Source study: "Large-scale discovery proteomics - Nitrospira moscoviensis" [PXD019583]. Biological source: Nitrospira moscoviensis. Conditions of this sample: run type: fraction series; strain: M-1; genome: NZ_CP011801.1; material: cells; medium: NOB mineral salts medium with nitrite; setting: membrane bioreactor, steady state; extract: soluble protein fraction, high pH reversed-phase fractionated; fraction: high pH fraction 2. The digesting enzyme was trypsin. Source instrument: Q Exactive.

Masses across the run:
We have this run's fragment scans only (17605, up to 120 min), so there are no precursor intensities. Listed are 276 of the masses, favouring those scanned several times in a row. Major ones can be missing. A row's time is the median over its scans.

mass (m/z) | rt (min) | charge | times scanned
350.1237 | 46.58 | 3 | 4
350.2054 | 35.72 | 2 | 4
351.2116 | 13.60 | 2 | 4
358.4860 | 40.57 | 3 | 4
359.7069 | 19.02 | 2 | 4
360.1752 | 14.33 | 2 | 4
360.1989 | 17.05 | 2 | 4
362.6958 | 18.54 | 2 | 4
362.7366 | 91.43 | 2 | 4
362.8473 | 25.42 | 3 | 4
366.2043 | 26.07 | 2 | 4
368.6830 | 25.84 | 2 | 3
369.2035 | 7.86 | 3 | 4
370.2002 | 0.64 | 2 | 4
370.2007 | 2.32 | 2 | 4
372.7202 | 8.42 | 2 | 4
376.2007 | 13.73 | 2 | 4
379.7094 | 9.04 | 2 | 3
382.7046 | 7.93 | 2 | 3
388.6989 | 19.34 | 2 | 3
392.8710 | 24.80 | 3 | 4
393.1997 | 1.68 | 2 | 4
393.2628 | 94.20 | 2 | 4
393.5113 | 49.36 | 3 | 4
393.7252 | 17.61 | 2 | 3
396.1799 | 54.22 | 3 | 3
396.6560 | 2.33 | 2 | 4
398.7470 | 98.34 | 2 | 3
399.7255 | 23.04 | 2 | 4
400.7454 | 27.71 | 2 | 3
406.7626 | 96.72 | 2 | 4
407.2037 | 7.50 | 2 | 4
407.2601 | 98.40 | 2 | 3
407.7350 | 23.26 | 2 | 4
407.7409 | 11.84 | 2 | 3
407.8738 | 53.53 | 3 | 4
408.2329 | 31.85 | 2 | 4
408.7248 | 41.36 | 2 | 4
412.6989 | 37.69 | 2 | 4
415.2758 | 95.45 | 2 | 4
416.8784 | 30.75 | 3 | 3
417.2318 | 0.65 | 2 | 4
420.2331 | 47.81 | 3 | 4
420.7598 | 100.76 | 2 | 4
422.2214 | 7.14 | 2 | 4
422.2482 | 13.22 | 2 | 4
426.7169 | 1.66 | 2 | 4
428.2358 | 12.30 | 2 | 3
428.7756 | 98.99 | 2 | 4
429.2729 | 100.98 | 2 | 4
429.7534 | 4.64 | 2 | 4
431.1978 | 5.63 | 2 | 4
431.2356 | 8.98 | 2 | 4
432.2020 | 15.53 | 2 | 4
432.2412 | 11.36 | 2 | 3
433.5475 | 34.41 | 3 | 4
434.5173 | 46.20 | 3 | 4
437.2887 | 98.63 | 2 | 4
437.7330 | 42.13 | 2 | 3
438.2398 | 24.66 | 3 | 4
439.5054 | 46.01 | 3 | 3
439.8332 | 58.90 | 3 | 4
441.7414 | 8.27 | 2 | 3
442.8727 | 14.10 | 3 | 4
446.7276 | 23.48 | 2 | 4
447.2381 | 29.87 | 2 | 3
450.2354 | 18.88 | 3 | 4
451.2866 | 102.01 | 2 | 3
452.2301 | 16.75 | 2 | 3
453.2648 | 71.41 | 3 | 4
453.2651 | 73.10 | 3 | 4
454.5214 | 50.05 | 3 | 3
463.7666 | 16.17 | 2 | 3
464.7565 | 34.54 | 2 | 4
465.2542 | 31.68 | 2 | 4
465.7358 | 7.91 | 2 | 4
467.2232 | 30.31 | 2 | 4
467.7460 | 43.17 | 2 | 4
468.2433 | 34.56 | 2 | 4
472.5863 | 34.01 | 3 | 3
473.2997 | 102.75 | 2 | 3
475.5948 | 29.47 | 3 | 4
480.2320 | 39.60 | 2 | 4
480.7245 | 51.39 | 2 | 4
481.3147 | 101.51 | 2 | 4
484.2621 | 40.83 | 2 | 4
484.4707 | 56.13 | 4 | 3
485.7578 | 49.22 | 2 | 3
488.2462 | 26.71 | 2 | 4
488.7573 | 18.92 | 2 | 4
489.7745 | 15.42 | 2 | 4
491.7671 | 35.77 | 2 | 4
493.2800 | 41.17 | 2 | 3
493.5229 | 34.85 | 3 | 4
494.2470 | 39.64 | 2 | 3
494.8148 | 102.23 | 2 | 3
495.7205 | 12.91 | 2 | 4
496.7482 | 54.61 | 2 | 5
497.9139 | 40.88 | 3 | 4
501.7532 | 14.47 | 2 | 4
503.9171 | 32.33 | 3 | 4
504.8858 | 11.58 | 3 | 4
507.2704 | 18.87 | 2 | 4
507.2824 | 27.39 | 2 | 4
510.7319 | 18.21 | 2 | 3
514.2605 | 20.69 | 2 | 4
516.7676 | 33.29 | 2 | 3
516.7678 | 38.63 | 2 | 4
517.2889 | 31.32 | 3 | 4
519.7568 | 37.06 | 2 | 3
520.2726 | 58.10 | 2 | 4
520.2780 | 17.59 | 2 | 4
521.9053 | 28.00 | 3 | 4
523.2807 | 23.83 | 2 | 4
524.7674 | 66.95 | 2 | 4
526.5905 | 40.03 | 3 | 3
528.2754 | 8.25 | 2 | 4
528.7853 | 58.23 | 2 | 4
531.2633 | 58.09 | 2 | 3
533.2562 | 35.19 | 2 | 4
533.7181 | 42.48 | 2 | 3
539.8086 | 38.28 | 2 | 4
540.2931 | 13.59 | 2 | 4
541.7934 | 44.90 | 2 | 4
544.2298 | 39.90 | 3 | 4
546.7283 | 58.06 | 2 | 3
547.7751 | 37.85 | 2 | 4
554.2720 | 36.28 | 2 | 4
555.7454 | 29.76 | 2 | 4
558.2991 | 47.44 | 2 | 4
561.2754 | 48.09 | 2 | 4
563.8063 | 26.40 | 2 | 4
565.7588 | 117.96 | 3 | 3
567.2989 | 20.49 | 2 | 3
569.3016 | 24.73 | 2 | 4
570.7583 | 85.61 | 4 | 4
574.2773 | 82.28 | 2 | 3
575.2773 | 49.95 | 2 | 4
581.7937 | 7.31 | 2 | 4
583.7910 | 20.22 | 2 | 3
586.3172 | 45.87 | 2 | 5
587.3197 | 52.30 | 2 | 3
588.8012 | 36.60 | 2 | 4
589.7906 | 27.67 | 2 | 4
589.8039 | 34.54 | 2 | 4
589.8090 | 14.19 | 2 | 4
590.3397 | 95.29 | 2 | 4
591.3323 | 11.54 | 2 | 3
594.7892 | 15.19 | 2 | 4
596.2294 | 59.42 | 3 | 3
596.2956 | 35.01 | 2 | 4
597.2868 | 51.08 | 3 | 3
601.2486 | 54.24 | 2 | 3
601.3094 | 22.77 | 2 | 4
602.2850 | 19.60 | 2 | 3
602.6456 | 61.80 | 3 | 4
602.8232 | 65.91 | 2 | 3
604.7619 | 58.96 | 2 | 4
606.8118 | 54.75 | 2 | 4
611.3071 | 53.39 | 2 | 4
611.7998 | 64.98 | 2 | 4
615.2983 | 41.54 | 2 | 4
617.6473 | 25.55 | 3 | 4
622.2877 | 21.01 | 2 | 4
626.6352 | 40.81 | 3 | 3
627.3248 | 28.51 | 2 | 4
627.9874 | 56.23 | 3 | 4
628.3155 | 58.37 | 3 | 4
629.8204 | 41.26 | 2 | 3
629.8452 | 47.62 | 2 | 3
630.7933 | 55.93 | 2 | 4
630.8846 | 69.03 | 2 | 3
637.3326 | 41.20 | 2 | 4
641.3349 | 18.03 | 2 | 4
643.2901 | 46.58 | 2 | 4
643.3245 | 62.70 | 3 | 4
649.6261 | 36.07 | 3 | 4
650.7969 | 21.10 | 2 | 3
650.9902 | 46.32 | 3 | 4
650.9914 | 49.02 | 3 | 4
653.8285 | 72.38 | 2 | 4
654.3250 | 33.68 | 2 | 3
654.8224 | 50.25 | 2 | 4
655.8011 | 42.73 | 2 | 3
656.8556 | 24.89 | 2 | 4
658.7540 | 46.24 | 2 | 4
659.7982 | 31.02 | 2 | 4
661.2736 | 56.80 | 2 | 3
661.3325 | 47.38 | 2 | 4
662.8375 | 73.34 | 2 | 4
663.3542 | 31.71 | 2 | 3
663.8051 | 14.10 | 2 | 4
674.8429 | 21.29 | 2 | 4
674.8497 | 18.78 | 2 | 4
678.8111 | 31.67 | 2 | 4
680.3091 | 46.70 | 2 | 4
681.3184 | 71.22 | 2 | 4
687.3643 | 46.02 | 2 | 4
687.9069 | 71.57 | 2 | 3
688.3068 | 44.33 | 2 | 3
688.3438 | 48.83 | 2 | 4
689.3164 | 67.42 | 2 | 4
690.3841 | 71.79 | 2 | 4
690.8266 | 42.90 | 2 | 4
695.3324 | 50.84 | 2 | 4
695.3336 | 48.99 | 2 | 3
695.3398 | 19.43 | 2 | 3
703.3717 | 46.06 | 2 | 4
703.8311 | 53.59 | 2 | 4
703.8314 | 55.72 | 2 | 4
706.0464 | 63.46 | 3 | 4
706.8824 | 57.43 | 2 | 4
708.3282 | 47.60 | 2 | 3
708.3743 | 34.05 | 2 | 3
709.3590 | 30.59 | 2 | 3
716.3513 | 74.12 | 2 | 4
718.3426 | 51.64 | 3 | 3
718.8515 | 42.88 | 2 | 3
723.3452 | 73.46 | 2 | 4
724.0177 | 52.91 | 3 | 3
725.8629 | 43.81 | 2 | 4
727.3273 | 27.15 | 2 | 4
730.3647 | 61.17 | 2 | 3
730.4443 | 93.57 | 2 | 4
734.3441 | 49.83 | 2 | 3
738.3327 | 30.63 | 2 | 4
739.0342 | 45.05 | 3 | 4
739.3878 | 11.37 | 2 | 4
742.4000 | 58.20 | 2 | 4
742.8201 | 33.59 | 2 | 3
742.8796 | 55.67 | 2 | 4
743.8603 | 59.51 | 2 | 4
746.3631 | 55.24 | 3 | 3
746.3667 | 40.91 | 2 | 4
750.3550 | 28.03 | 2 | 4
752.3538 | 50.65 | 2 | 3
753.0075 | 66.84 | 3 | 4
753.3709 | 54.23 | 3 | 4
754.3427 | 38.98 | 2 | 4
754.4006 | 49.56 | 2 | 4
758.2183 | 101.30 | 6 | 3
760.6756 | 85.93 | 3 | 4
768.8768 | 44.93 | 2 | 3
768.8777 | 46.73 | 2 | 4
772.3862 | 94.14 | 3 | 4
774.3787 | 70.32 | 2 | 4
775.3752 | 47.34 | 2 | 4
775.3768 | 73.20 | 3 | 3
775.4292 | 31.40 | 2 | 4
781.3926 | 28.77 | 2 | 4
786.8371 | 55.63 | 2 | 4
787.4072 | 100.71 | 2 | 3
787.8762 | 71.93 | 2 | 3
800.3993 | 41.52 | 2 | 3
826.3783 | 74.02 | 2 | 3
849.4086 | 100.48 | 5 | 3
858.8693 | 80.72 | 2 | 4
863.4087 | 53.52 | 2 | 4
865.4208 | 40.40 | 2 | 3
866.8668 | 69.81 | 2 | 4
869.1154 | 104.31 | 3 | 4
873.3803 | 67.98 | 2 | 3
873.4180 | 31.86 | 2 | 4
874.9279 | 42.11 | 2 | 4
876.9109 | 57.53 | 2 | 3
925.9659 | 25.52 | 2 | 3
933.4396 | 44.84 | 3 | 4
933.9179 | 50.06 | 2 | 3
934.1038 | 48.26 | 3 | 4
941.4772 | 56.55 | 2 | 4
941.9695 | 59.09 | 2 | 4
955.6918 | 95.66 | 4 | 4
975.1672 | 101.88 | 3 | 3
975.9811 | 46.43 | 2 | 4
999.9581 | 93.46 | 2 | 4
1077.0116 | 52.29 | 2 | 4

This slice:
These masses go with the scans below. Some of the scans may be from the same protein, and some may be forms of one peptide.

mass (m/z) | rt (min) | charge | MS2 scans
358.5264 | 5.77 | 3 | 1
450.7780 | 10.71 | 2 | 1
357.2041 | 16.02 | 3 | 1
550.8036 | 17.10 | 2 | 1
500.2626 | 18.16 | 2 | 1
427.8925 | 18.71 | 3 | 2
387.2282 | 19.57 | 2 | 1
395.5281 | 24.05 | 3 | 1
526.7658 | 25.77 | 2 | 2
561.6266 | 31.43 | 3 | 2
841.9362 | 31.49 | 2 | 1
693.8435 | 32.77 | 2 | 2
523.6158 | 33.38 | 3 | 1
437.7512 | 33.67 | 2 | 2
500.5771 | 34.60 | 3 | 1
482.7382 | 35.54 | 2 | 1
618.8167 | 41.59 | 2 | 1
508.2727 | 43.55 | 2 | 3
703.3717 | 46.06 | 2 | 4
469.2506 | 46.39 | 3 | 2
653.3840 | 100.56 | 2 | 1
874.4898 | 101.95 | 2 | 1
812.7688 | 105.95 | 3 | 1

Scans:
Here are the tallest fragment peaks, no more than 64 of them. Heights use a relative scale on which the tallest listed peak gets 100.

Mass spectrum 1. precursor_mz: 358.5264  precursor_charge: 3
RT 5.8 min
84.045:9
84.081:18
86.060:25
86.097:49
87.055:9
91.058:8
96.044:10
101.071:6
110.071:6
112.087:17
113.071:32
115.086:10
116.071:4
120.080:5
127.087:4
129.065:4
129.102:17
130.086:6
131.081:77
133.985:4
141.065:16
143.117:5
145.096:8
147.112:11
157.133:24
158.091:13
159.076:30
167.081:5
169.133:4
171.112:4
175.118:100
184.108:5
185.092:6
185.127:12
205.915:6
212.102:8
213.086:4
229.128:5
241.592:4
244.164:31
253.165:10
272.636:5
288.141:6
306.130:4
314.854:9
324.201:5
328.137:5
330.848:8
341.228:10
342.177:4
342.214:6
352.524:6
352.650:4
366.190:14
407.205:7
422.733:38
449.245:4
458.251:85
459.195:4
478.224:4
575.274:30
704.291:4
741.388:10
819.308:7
Marked peaks:
y1: 175.118
y4: 478.224
y5: 575.274
y5^2: 288.141
y6^2: 366.190
y7^2: 422.733
y8^2: 458.251
b2: 159.076
y1-17: 158.091
y8-18^2: 449.245
b2-18: 141.065
b3-18: 212.102
a2: 131.081
precursor-18^3: 352.524
AL-28 internal: 157.133
AL internal: 185.127
ALR internal: 341.228
imm(L/I): 86.097
imm(R-17): 112.087
Peptide: GTALRPTSDR
Match confidence: 0.99
Not ruled out: none in contention

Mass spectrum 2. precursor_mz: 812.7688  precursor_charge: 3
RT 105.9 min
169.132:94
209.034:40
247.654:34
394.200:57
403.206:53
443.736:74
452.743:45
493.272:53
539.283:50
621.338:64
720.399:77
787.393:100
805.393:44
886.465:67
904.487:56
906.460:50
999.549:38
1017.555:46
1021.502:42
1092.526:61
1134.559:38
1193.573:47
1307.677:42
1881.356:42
Marked peaks:
y4: 493.272
y5: 621.338
y6: 720.399
y8: 906.460
y9: 1021.502
y10: 1092.526
y11: 1193.573
b8: 805.393
b9: 904.487
b10: 1017.555
b6-18: 539.283
b8-18: 787.393
b9-18: 886.465
b10-18: 999.549
a2: 169.132
Peptide: PVSSSVFTVLLLTADADVQAQFK
Match confidence: 0.90
Not ruled out: none in contention

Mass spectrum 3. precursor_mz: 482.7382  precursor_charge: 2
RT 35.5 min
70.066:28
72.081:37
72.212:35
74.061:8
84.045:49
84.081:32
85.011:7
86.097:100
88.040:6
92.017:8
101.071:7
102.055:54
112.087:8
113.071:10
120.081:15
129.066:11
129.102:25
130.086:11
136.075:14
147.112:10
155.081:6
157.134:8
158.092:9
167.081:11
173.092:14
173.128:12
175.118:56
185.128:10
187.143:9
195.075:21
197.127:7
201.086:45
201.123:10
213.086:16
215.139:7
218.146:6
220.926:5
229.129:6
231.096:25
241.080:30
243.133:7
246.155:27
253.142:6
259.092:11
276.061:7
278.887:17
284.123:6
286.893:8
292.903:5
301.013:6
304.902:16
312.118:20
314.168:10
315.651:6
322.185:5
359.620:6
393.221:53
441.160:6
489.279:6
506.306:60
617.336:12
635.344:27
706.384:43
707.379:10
Marked peaks:
y1: 175.118
y2: 246.155
y3: 393.221
y4: 506.306
y5: 635.344
y6: 706.384
b2: 259.092
y1-17: 158.092
y2-17: 229.129
y4-17: 489.279
y5-18: 617.336
b2-18: 241.080
b3-18: 312.118
b4-18: 441.160
a1: 102.055
a2: 231.096
EA-28 internal: 173.092
EA internal: 201.086
EL-28 internal: 215.139
EL internal: 243.133
AEL internal: 314.168
imm(E-18): 84.045
imm(L/I): 86.097
imm(R-17): 112.087
imm(F): 120.081
Peptide: EEAELFAR
Match confidence: 0.99
Not ruled out: none in contention

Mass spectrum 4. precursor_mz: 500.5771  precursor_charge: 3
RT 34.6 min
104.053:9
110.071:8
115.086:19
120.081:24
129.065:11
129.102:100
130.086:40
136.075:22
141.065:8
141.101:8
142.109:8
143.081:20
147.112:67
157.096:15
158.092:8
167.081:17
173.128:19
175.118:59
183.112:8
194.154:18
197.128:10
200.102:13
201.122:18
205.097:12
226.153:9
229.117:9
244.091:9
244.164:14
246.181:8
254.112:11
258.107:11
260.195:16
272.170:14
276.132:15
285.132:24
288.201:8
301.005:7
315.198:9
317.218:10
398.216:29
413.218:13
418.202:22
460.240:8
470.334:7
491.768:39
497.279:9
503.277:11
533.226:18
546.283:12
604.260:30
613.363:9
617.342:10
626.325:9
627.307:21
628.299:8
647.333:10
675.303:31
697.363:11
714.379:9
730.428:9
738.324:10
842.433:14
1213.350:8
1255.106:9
Marked peaks:
y1: 175.118
y3: 418.202
y4: 533.226
y5: 604.260
y6: 675.303
b2: 285.132
b3: 398.216
b4: 497.279
b5: 626.325
b6: 697.363
b7^2: 413.218
y1-17: 158.092
y4-18^2: 258.107
imm(H): 110.071
imm(F): 120.081
Peptide: FHLVEAQAADQDR
Match confidence: 0.99
Not ruled out: none in contention

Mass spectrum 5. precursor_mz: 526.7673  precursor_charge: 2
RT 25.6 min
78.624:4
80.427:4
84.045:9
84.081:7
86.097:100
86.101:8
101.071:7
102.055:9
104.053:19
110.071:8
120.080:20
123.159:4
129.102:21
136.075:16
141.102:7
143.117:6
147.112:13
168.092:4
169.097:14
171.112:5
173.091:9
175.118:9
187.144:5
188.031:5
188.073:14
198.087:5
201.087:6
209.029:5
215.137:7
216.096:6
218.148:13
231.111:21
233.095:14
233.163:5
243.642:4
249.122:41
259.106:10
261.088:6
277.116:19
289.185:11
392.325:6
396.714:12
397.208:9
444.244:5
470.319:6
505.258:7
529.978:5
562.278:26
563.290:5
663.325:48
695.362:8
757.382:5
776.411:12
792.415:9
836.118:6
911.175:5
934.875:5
Marked peaks:
y1: 147.112
y2: 218.148
y3: 289.185
y5: 505.258
y6: 562.278
y7: 663.325
y8: 776.411
b2: 277.116
y1-18: 129.102
b2-18: 259.106
a1: 102.055
a2: 249.122
EA-28 internal: 173.091
IT-28 internal: 187.144
EA internal: 201.087
IT internal: 215.137
imm(E-18): 84.045
imm(K-17): 84.081
imm(L/I): 86.097
imm(F): 120.080
Peptide: EFITGSEAAK
Match confidence: 0.90
Not ruled out: none in contention

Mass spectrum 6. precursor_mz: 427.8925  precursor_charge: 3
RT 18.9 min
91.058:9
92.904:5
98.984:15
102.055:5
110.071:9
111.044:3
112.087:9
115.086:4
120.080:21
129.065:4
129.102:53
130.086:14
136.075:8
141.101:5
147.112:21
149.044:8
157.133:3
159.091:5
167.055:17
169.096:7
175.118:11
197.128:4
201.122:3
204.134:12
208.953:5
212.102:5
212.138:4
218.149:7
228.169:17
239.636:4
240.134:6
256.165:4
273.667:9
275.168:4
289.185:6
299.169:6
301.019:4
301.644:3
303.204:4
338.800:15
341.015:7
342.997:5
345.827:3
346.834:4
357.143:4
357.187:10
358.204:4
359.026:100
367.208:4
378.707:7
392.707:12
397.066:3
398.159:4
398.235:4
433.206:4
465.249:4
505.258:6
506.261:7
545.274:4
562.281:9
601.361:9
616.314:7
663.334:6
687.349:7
Compared with scan 5, the neutral mass is about 229.14 Da heavier. Shared peaks include scan 5's y1, y2, y3, y5, y6 and y7. Shifted by that mass: that scan's b2 to 506.261 (b4 here).
Marked peaks:
y1: 147.112
y2: 218.149
y3: 289.185
y5: 505.258
y6: 562.281
y7: 663.334
b4: 506.261
y1-18: 129.102
y1-17: 130.086
y2-17: 201.122
b2-18: 212.138
imm(E): 102.055
imm(F): 120.080
Peptide: TKEFITGSEAAK
Match confidence: 0.99
Not ruled out: none in contention

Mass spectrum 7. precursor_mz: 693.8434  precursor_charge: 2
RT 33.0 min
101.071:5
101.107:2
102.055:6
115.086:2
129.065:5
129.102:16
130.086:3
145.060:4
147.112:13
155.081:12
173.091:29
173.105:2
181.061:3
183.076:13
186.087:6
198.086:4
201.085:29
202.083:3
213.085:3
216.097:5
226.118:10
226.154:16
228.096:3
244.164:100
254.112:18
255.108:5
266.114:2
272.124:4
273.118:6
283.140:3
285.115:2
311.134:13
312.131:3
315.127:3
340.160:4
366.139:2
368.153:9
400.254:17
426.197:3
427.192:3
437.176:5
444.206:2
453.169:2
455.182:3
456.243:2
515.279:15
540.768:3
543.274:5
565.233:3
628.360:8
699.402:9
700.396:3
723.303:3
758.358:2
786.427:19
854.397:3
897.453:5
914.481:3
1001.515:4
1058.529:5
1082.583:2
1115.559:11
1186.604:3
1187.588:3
Marked peaks:
y1: 147.112
y2: 244.164
y4: 400.254
y5: 515.279
y6: 628.360
y7: 699.402
y8: 786.427
y9: 914.481
y10: 1001.515
y11: 1058.529
y12: 1115.559
y13: 1186.604
b2: 201.085
b3: 272.124
y1-18: 129.102
y1-17: 130.086
y2-18: 226.154
y9-17: 897.453
b2-18: 183.076
b3-18: 254.112
b4-18: 311.134
b5-18: 368.153
b6-18: 455.182
b10-18: 854.397
a1: 102.055
a2: 173.091
AG internal: 129.065
GS internal: 145.060
AGG internal: 186.087
SQ-18 internal: 198.086
GGS internal: 202.083
SQ internal: 216.097
GSQ-18 internal: 255.108
GSQ internal: 273.118
imm(Q): 101.071
imm(K): 101.107
Peptide: EAAGGSQSALDGVPK
Match confidence: 0.99
Not ruled out: none in contention

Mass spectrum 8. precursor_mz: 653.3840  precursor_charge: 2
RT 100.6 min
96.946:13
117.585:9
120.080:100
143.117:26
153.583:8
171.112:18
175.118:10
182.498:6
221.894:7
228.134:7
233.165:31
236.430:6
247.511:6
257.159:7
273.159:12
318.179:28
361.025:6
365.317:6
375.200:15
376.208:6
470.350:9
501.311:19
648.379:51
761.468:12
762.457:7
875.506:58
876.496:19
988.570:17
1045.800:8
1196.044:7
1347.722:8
Marked peaks:
y1: 175.118
y5: 501.311
y6: 648.379
y7: 761.468
y8: 875.506
b2: 171.112
b3: 318.179
y2-17: 257.159
a2: 143.117
IN internal: 228.134
FIN internal: 375.200
imm(F): 120.080
Peptide: GIFINIFGGIVR
Match confidence: 0.99
Not ruled out: none in contention

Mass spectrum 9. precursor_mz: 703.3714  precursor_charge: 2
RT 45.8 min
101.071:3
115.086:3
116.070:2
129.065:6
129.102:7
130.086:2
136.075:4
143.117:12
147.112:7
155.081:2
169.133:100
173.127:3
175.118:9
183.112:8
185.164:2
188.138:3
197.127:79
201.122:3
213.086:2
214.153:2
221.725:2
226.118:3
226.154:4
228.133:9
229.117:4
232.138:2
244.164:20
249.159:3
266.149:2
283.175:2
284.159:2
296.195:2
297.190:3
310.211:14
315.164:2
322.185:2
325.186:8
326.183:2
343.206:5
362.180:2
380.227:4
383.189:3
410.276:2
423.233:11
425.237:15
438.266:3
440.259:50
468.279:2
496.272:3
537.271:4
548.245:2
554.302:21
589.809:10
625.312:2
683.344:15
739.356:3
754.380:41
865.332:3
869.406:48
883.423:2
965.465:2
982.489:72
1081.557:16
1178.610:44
Marked peaks:
y1: 175.118
y3: 343.206
y4: 440.259
y5: 554.302
y6: 683.344
y7: 754.380
y8: 869.406
y9: 982.489
y10: 1081.557
y11: 1178.610
y11^2: 589.809
b2: 129.065
b3: 228.133
b4: 325.186
y3-17: 326.183
y4-17: 423.233
y5-17: 537.271
y9-17: 965.465
a2: 101.071
a4: 297.190
VP-28 internal: 169.133
VP internal: 197.127
LD-28 internal: 201.122
LD internal: 229.117
PPA internal: 266.149
VPV internal: 296.195
PVL internal: 310.211
PVLD internal: 425.237
PVLDA internal: 496.272
PVLDAE internal: 625.312
Peptide: GAVPVLDAENPPAR
Match confidence: 0.99
Not ruled out: none in contention

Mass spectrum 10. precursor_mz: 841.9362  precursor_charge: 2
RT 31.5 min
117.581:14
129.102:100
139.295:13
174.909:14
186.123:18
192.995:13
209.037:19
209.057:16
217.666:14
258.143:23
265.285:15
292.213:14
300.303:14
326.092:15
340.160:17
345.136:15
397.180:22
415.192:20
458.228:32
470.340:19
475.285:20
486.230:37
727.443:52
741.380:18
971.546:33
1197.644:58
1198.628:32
Marked peaks:
y4: 475.285
y9: 971.546
y11: 1197.644
b5: 415.192
b6: 486.230
y1-18: 129.102
y2-17: 258.143
b4-18: 340.160
b5-18: 397.180
Peptide: DGGKGAPEPTAVQSLQK
Match confidence: 0.90
Not ruled out: none in contention

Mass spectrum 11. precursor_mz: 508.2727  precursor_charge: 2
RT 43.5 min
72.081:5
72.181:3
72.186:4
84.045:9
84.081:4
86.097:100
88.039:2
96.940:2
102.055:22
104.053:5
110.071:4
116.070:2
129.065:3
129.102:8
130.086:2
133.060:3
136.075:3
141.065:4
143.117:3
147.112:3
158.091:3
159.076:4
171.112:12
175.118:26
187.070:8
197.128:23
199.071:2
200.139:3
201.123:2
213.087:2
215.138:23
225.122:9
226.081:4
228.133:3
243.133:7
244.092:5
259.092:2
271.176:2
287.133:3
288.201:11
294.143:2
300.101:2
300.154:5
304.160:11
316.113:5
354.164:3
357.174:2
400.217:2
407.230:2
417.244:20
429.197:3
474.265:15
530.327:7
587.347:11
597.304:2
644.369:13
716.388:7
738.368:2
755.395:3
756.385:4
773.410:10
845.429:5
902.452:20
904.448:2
Marked peaks:
y1: 175.118
y2: 288.201
y3: 417.244
y4: 474.265
y5: 587.347
y6: 716.388
y7: 845.429
y8: 902.452
b2: 171.112
b3: 300.154
b4: 429.197
y1-17: 158.091
y2-17: 271.176
y3-17: 400.217
a2: 143.117
GE-28 internal: 159.076
GE internal: 187.070
EI-28 internal: 215.138
EI-18 internal: 225.122
EI internal: 243.133
EE internal: 259.092
GEE internal: 316.113
imm(E-18): 84.045
imm(L/I): 86.097
imm(E): 102.055
Peptide: IGEEIGELR
Match confidence: 0.99
Not ruled out: none in contention

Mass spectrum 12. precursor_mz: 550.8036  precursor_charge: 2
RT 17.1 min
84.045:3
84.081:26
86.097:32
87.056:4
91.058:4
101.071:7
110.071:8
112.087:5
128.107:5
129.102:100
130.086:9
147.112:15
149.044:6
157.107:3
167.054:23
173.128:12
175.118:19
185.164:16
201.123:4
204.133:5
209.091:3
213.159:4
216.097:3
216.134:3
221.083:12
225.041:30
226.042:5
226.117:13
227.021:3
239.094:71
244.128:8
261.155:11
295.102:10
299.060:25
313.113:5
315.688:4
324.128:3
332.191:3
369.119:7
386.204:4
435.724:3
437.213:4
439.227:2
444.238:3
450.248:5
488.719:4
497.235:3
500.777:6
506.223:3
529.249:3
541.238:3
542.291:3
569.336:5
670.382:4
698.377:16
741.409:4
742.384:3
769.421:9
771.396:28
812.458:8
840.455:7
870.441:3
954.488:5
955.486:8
Marked peaks:
y1: 147.112
y2: 261.155
y3: 332.191
y8^2: 444.238
b5: 569.336
b6: 698.377
b7: 769.421
b8: 840.455
b9: 954.488
y1-18: 129.102
y1-17: 130.086
y2-17: 244.128
y4-17: 386.204
y7-17: 741.409
y8-17: 870.441
y8-17^2: 435.724
b4-17: 439.227
a6: 670.382
a8: 812.458
precursor-17^2: 542.291
imm(E-18): 84.045
imm(K-17): 84.081
imm(L/I): 86.097
imm(N): 87.056
imm(R-17): 112.087
Peptide: RGELLEAANK
Match confidence: 0.99
Not ruled out: none in contention

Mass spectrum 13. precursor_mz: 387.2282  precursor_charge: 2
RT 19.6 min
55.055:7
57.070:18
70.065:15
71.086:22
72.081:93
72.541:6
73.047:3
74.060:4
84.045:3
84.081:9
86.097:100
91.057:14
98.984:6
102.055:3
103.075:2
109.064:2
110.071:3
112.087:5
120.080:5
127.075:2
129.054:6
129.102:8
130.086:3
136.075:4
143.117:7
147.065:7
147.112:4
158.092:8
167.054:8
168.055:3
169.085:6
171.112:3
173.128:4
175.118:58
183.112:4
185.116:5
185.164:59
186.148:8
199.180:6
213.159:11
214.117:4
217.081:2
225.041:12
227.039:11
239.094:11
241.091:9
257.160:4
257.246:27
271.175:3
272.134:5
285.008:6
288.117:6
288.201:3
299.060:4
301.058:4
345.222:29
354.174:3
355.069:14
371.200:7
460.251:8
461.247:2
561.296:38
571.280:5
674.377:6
Marked peaks:
y1: 175.118
y3: 345.222
y4: 460.251
y5: 561.296
y6: 674.377
b2: 213.159
y1-17: 158.092
y2-17: 257.160
a2: 185.164
AV-28 internal: 143.117
AV internal: 171.112
TD internal: 217.081
TDA internal: 288.117
imm(V): 72.081
imm(T): 74.060
imm(L/I): 86.097
imm(R-17): 112.087
Peptide: VLTDAVR
Match confidence: 0.60
Not ruled out: VITDAVR, probability 0.35
The sequence fits with Ile and with Leu.

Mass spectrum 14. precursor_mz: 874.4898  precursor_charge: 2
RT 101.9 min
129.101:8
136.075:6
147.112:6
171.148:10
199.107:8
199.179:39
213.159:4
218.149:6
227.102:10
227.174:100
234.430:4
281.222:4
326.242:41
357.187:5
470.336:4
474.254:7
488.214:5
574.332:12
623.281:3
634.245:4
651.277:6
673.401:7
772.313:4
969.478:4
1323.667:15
Marked peaks:
y1: 147.112
y2: 218.149
y5: 574.332
y6: 673.401
y11: 1323.667
b2: 227.174
b3: 326.242
y1-18: 129.101
a2: 199.179
PE-28 internal: 199.107
IV internal: 213.159
PE internal: 227.102
GWL internal: 357.187
PEFN internal: 488.214
PEFNY internal: 651.277
imm(Y): 136.075
Peptide: LIVVPEFNYVGWLAK
Match confidence: 0.99
Not ruled out: none in contention

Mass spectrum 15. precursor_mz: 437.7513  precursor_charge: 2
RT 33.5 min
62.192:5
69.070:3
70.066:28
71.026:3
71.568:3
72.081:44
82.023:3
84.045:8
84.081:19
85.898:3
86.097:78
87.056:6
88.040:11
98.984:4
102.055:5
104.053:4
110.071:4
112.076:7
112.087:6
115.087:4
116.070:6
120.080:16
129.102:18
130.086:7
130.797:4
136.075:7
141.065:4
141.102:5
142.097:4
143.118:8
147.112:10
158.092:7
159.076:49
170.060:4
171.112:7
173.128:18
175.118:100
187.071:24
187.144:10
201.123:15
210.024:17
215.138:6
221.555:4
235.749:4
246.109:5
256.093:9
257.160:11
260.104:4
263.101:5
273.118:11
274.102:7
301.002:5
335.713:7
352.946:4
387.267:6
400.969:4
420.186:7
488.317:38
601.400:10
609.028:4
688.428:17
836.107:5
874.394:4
Marked peaks:
y1: 175.118
y3: 387.267
y4: 488.317
y5: 601.400
y6: 688.428
b2: 187.071
b3: 274.102
y1-17: 158.092
y2-17: 257.160
y6-18^2: 335.713
b3-18: 256.093
a1: 88.040
a2: 159.076
a3: 246.109
SI-28 internal: 173.128
IT-28 internal: 187.144
SI internal: 201.123
IT internal: 215.138
imm(V): 72.081
imm(L/I): 86.097
imm(R-17): 112.087
Peptide: DASITIVR
Match confidence: 0.99
Not ruled out: none in contention

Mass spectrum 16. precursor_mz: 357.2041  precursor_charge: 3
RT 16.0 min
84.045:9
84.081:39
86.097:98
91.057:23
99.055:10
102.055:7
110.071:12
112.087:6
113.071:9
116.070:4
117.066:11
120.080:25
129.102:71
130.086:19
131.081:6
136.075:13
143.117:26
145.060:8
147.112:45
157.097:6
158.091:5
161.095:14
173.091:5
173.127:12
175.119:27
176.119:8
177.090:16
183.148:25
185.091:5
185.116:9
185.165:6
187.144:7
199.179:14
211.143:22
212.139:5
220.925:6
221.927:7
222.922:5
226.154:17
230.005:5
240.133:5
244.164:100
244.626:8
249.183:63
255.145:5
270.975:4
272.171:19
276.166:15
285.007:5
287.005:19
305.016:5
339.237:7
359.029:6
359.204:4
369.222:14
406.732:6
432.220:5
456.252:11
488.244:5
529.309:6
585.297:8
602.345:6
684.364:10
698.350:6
Marked peaks:
y1: 175.119
y2: 272.171
y3: 369.222
y3^2: 185.116
y4: 456.252
y5: 585.297
y6: 684.364
y7^2: 406.732
b2: 145.060
y1-17: 158.091
y2-17: 255.145
b3-18: 240.133
a2: 117.066
imm(E-18): 84.045
imm(K-17): 84.081
imm(L/I): 86.097
imm(E): 102.055
imm(R-17): 112.087
Peptide: GSIKVESPPR
Match confidence: 0.99
Not ruled out: none in contention

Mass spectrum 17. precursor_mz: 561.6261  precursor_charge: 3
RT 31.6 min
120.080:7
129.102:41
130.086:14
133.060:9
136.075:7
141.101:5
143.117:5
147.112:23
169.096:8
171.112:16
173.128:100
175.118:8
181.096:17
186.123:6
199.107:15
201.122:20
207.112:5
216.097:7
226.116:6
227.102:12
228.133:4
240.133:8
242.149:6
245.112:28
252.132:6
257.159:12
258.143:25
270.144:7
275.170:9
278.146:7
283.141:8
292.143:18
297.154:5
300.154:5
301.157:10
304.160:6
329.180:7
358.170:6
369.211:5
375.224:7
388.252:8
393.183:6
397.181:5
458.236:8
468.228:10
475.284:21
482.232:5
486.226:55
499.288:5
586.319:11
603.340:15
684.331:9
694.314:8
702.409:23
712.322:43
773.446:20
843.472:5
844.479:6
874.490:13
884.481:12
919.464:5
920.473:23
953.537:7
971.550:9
The same neutral mass as scan 10, at another charge and at about the same time. Recurring here: that scan's b6, y4 and y9.
Marked peaks:
y1: 147.112
y2: 275.170
y3: 388.252
y4: 475.284
y5: 603.340
y6: 702.409
y7: 773.446
y8: 874.490
y9: 971.550
b4: 358.170
b6: 486.226
b7^2: 292.143
b8: 712.322
y1-18: 129.102
y1-17: 130.086
y2-18: 257.159
y2-17: 258.143
y5-17: 586.319
y9-18: 953.537
b5-18: 397.181
b7-18^2: 283.141
b8-18: 694.314
b11-18^2: 482.232
a8: 684.331
AP-28 internal: 141.101
AV-28 internal: 143.117
AP internal: 169.096
AV internal: 171.112
SL-28 internal: 173.128
PT-18 internal: 181.096
GK internal: 186.123
PT internal: 199.107
SL internal: 201.122
QS internal: 216.097
GAP internal: 226.116
PE internal: 227.102
VQ internal: 228.133
LQ internal: 242.149
PTA-18 internal: 252.132
PTA internal: 270.144
QSL internal: 329.180
PTAV internal: 369.211
Peptide: DGGKGAPEPTAVQSLQK
Match confidence: 0.99
Not ruled out: none in contention

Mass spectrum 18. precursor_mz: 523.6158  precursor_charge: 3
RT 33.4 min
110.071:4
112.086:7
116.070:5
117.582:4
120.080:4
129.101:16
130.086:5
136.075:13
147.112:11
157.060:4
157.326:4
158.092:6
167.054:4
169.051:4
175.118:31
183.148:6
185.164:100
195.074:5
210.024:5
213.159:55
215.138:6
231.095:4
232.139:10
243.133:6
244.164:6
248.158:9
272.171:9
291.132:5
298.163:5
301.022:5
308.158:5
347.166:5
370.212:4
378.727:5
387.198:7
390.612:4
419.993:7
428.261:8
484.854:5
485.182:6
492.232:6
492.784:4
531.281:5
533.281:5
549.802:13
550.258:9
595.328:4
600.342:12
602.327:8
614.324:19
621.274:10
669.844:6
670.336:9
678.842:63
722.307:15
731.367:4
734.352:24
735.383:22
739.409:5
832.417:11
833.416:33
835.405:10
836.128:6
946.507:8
Marked peaks:
y1: 175.118
y6: 600.342
y7^2: 378.727
y8^2: 428.261
y9^2: 492.784
y10^2: 549.802
y11^2: 614.324
y12^2: 678.842
y13^2: 735.383
b2: 213.159
y1-17: 158.092
y7-17: 739.409
y7-17^2: 370.212
y12-18^2: 669.844
y12-17^2: 670.336
a2: 185.164
LE-28 internal: 215.138
LE internal: 243.133
imm(R-17): 112.086
Peptide: VLEENEVRPIGGTR
Match confidence: 0.99
Not ruled out: none in contention

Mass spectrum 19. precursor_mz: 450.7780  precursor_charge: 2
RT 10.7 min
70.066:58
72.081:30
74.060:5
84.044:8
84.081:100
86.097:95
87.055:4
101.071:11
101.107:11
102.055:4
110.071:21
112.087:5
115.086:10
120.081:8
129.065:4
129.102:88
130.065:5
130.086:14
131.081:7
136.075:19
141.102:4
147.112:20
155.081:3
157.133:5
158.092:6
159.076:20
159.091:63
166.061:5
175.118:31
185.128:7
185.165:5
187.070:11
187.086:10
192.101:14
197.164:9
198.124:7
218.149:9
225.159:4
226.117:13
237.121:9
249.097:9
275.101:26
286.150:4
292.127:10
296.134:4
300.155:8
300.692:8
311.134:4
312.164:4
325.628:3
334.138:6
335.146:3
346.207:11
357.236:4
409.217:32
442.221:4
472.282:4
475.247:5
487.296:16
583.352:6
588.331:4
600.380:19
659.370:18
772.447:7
Marked peaks:
y1: 147.112
y2: 218.149
y4: 346.207
y5: 475.247
y6: 588.331
y7: 659.370
y8: 772.447
y1-18: 129.102
y1-17: 130.086
b2-17: 225.159
a1: 101.107
LEG internal: 300.155
imm(E-18): 84.044
imm(K-17): 84.081
imm(L/I): 86.097
imm(E): 102.055
Peptide: KLALEGAAK
Match confidence: 0.99
Not ruled out: none in contention

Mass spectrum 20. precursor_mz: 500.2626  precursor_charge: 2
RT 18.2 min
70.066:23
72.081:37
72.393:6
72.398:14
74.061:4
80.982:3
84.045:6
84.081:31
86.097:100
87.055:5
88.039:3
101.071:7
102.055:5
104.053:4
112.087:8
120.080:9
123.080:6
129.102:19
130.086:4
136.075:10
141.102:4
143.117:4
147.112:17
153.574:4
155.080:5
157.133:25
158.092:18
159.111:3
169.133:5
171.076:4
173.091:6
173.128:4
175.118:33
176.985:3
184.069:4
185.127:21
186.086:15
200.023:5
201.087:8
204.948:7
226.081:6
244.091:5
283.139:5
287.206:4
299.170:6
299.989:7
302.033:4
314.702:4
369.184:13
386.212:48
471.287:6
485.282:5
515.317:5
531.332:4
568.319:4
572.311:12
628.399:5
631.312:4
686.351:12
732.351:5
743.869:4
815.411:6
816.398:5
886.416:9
Marked peaks:
y1: 175.118
y4: 386.212
y5: 485.282
y6: 572.311
y7: 686.351
b2: 185.127
y1-17: 158.092
y4-17: 369.184
a2: 157.133
PG internal: 155.080
AE-28 internal: 173.091
AE internal: 201.087
EN-18 internal: 226.081
EN internal: 244.091
imm(P): 70.066
imm(V): 72.081
imm(E-18): 84.045
imm(L/I): 86.097
imm(N): 87.055
imm(E): 102.055
imm(R-17): 112.087
Peptide: IAENSVPGGR
Match confidence: 0.99
Not ruled out: none in contention

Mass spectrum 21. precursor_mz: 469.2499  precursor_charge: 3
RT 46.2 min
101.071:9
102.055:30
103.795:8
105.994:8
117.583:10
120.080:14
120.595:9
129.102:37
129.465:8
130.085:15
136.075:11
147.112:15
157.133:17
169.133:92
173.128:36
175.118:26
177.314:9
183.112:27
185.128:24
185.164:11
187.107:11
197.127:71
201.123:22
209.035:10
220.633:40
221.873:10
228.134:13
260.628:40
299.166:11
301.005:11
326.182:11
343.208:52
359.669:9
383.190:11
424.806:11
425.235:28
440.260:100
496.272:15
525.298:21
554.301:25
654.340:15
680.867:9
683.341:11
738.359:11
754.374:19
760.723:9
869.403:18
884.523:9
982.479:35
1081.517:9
Same neutral mass as scan 9, in a different charge state and at about the same time. Recurring here: that scan's y1, y3, y4, y5, y6, y7, y8 and y9.
Marked peaks:
y1: 175.118
y3: 343.208
y4: 440.260
y4^2: 220.633
y5: 554.301
y6: 683.341
y7: 754.374
y8: 869.403
y9: 982.479
b3: 228.134
y3-17: 326.182
a2: 101.071
PVLD internal: 425.235
PVLDA internal: 496.272
imm(E): 102.055
Peptide: GAVPVLDAENPPAR
Match confidence: 0.99
Not ruled out: none in contention

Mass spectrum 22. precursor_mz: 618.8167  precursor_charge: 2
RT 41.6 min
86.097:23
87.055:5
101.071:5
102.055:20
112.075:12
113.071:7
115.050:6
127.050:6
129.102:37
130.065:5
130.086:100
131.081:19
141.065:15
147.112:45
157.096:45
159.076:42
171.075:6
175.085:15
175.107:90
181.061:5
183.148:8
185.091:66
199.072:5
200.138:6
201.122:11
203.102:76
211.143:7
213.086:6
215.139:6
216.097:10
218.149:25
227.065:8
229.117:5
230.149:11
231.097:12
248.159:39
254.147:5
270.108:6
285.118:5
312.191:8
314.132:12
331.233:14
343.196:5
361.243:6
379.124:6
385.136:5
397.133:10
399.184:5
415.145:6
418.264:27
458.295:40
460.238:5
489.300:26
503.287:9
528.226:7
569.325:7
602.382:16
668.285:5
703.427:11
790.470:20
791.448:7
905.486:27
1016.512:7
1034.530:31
Marked peaks:
y1: 147.112
y2: 218.149
y3: 331.233
y4: 418.264
y5: 489.300
y6: 602.382
y7: 703.427
y8: 790.470
y9: 905.486
y10: 1034.530
b2: 203.102
y1-18: 129.102
y1-17: 130.086
y2-18: 200.138
y2-17: 201.122
y10-18: 1016.512
b2-18: 185.091
b3-18: 314.132
a2: 175.107
AS-28 internal: 131.081
AS-18 internal: 141.065
AS internal: 159.076
TE-18 internal: 213.086
TL internal: 215.139
TE internal: 231.097
ASLA internal: 343.196
imm(L/I): 86.097
imm(E): 102.055
Peptide: TTEDSTLASLAK
Match confidence: 0.99
Not ruled out: none in contention

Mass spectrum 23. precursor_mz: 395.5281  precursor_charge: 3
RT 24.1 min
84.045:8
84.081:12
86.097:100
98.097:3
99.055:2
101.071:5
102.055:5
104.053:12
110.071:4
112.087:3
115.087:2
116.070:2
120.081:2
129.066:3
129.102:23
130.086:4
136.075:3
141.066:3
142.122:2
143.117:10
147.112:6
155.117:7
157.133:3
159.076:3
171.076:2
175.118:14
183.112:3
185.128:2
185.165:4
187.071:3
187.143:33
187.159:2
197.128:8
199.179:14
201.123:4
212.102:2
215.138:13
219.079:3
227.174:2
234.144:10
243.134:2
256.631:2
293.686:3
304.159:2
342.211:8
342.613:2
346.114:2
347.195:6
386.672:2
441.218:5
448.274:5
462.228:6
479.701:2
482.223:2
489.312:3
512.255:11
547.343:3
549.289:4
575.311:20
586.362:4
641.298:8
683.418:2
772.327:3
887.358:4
Marked peaks:
y1: 175.118
y2: 304.159
y3: 441.218
y4: 512.255
y4^2: 256.631
y5: 641.298
y6^2: 386.672
y7: 887.358
y8^2: 479.701
b2: 227.174
a2: 199.179
IA-28 internal: 157.133
AD-28 internal: 159.076
IA internal: 185.128
AD internal: 187.071
imm(E-18): 84.045
imm(L/I): 86.097
imm(E): 102.055
imm(M): 104.053
imm(H): 110.071
imm(R-17): 112.087
Peptide: IIADMEAHER
Match confidence: 0.99
Not ruled out: none in contention

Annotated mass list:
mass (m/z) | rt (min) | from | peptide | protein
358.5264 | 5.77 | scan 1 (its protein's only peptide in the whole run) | GTALRPTSDR | Putative Ribosomal RNA small subunit methyltransferase D (A0A0K2GBZ6) (rests on one peptide)
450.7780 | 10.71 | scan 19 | KLALEGAAK | histidine kinase (A0A0K2G6N8)
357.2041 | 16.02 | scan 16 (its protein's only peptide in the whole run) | GSIKVESPPR | Putative Transcriptional regulator, Crp/Fnr family (A0A0K2GFD1) (rests on one peptide)
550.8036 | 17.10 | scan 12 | RGELLEAANK | histidine kinase (A0A0K2G6N8)
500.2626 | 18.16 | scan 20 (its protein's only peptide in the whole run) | IAENSVPGGR | Putative Propeptide PepSY amd peptidase M4 (A0A0K2G9X8) (rests on one peptide)
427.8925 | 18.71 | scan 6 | TKEFITGSEAAK | forA
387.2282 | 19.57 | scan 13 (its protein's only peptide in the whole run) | VLTDAVR (I or L uncertain) | RND-type efflux transporter, membrane-fusion protein (A0A0K2GHE9) (rests on one peptide)
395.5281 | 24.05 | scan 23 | IIADMEAHER | histidine kinase (A0A0K2G6N8)
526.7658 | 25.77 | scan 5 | EFITGSEAAK | forA
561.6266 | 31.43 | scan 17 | DGGKGAPEPTAVQSLQK | Outer membrane lipoprotein BamD-like domain-containing protein (A0A0K2GDF4)
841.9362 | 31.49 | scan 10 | DGGKGAPEPTAVQSLQK | Outer membrane lipoprotein BamD-like domain-containing protein (A0A0K2GDF4)
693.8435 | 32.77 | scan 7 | EAAGGSQSALDGVPK | mazG
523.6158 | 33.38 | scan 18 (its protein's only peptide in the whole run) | VLEENEVRPIGGTR | Sigma54 dependent transcriptional regulator (A0A0K2GHV0) (rests on one peptide)
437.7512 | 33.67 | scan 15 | DASITIVR | DNA binding HTH domain-containing protein (A0A0K2G7C4)
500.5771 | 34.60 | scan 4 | FHLVEAQAADQDR | mazG
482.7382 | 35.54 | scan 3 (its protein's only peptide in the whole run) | EEAELFAR | YciI-like protein (A0A0K2G9H3) (rests on one peptide)
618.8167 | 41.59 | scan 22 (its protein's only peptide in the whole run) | TTEDSTLASLAK | trpH (rests on one peptide)
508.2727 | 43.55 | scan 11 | IGEEIGELR | mazG
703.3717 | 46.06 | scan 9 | GAVPVLDAENPPAR | forA
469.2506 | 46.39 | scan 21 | GAVPVLDAENPPAR | forA
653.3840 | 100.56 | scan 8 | GIFINIFGGIVR | sucC
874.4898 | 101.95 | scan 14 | LIVVPEFNYVGWLAK | forA
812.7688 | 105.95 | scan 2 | PVSSSVFTVLLLTADADVQAQFK | DNA binding HTH domain-containing protein (A0A0K2G7C4)

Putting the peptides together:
- Scans 2 and 15: 2 peptides of DNA binding HTH domain-containing protein (NITMOv2_0331, A0A0K2G7C4). These scans cover residues 2-24 and 29-36 of its 196 residues.
- Scans 4, 7 and 11: 3 peptides of Nucleoside triphosphate pyrophosphohydrolase (mazG, A0A0K2G994). These scans cover residues 126-140, 176-184 and 244-256 of its 298 residues.
- Scans 5, 6, 9, 14 and 21: 4 peptides of Pyruvate:ferredoxin oxidoreductase alpha subunit (forA, A0A0K2G835). These scans cover residues 51-62, 243-256 and 361-375 of its 444 residues.
- Scans 12, 19 and 23: 3 peptides of histidine kinase (NITMOv2_0155, A0A0K2G6N8). These scans cover residues 178-186, 195-204 and 260-269 of its 495 residues.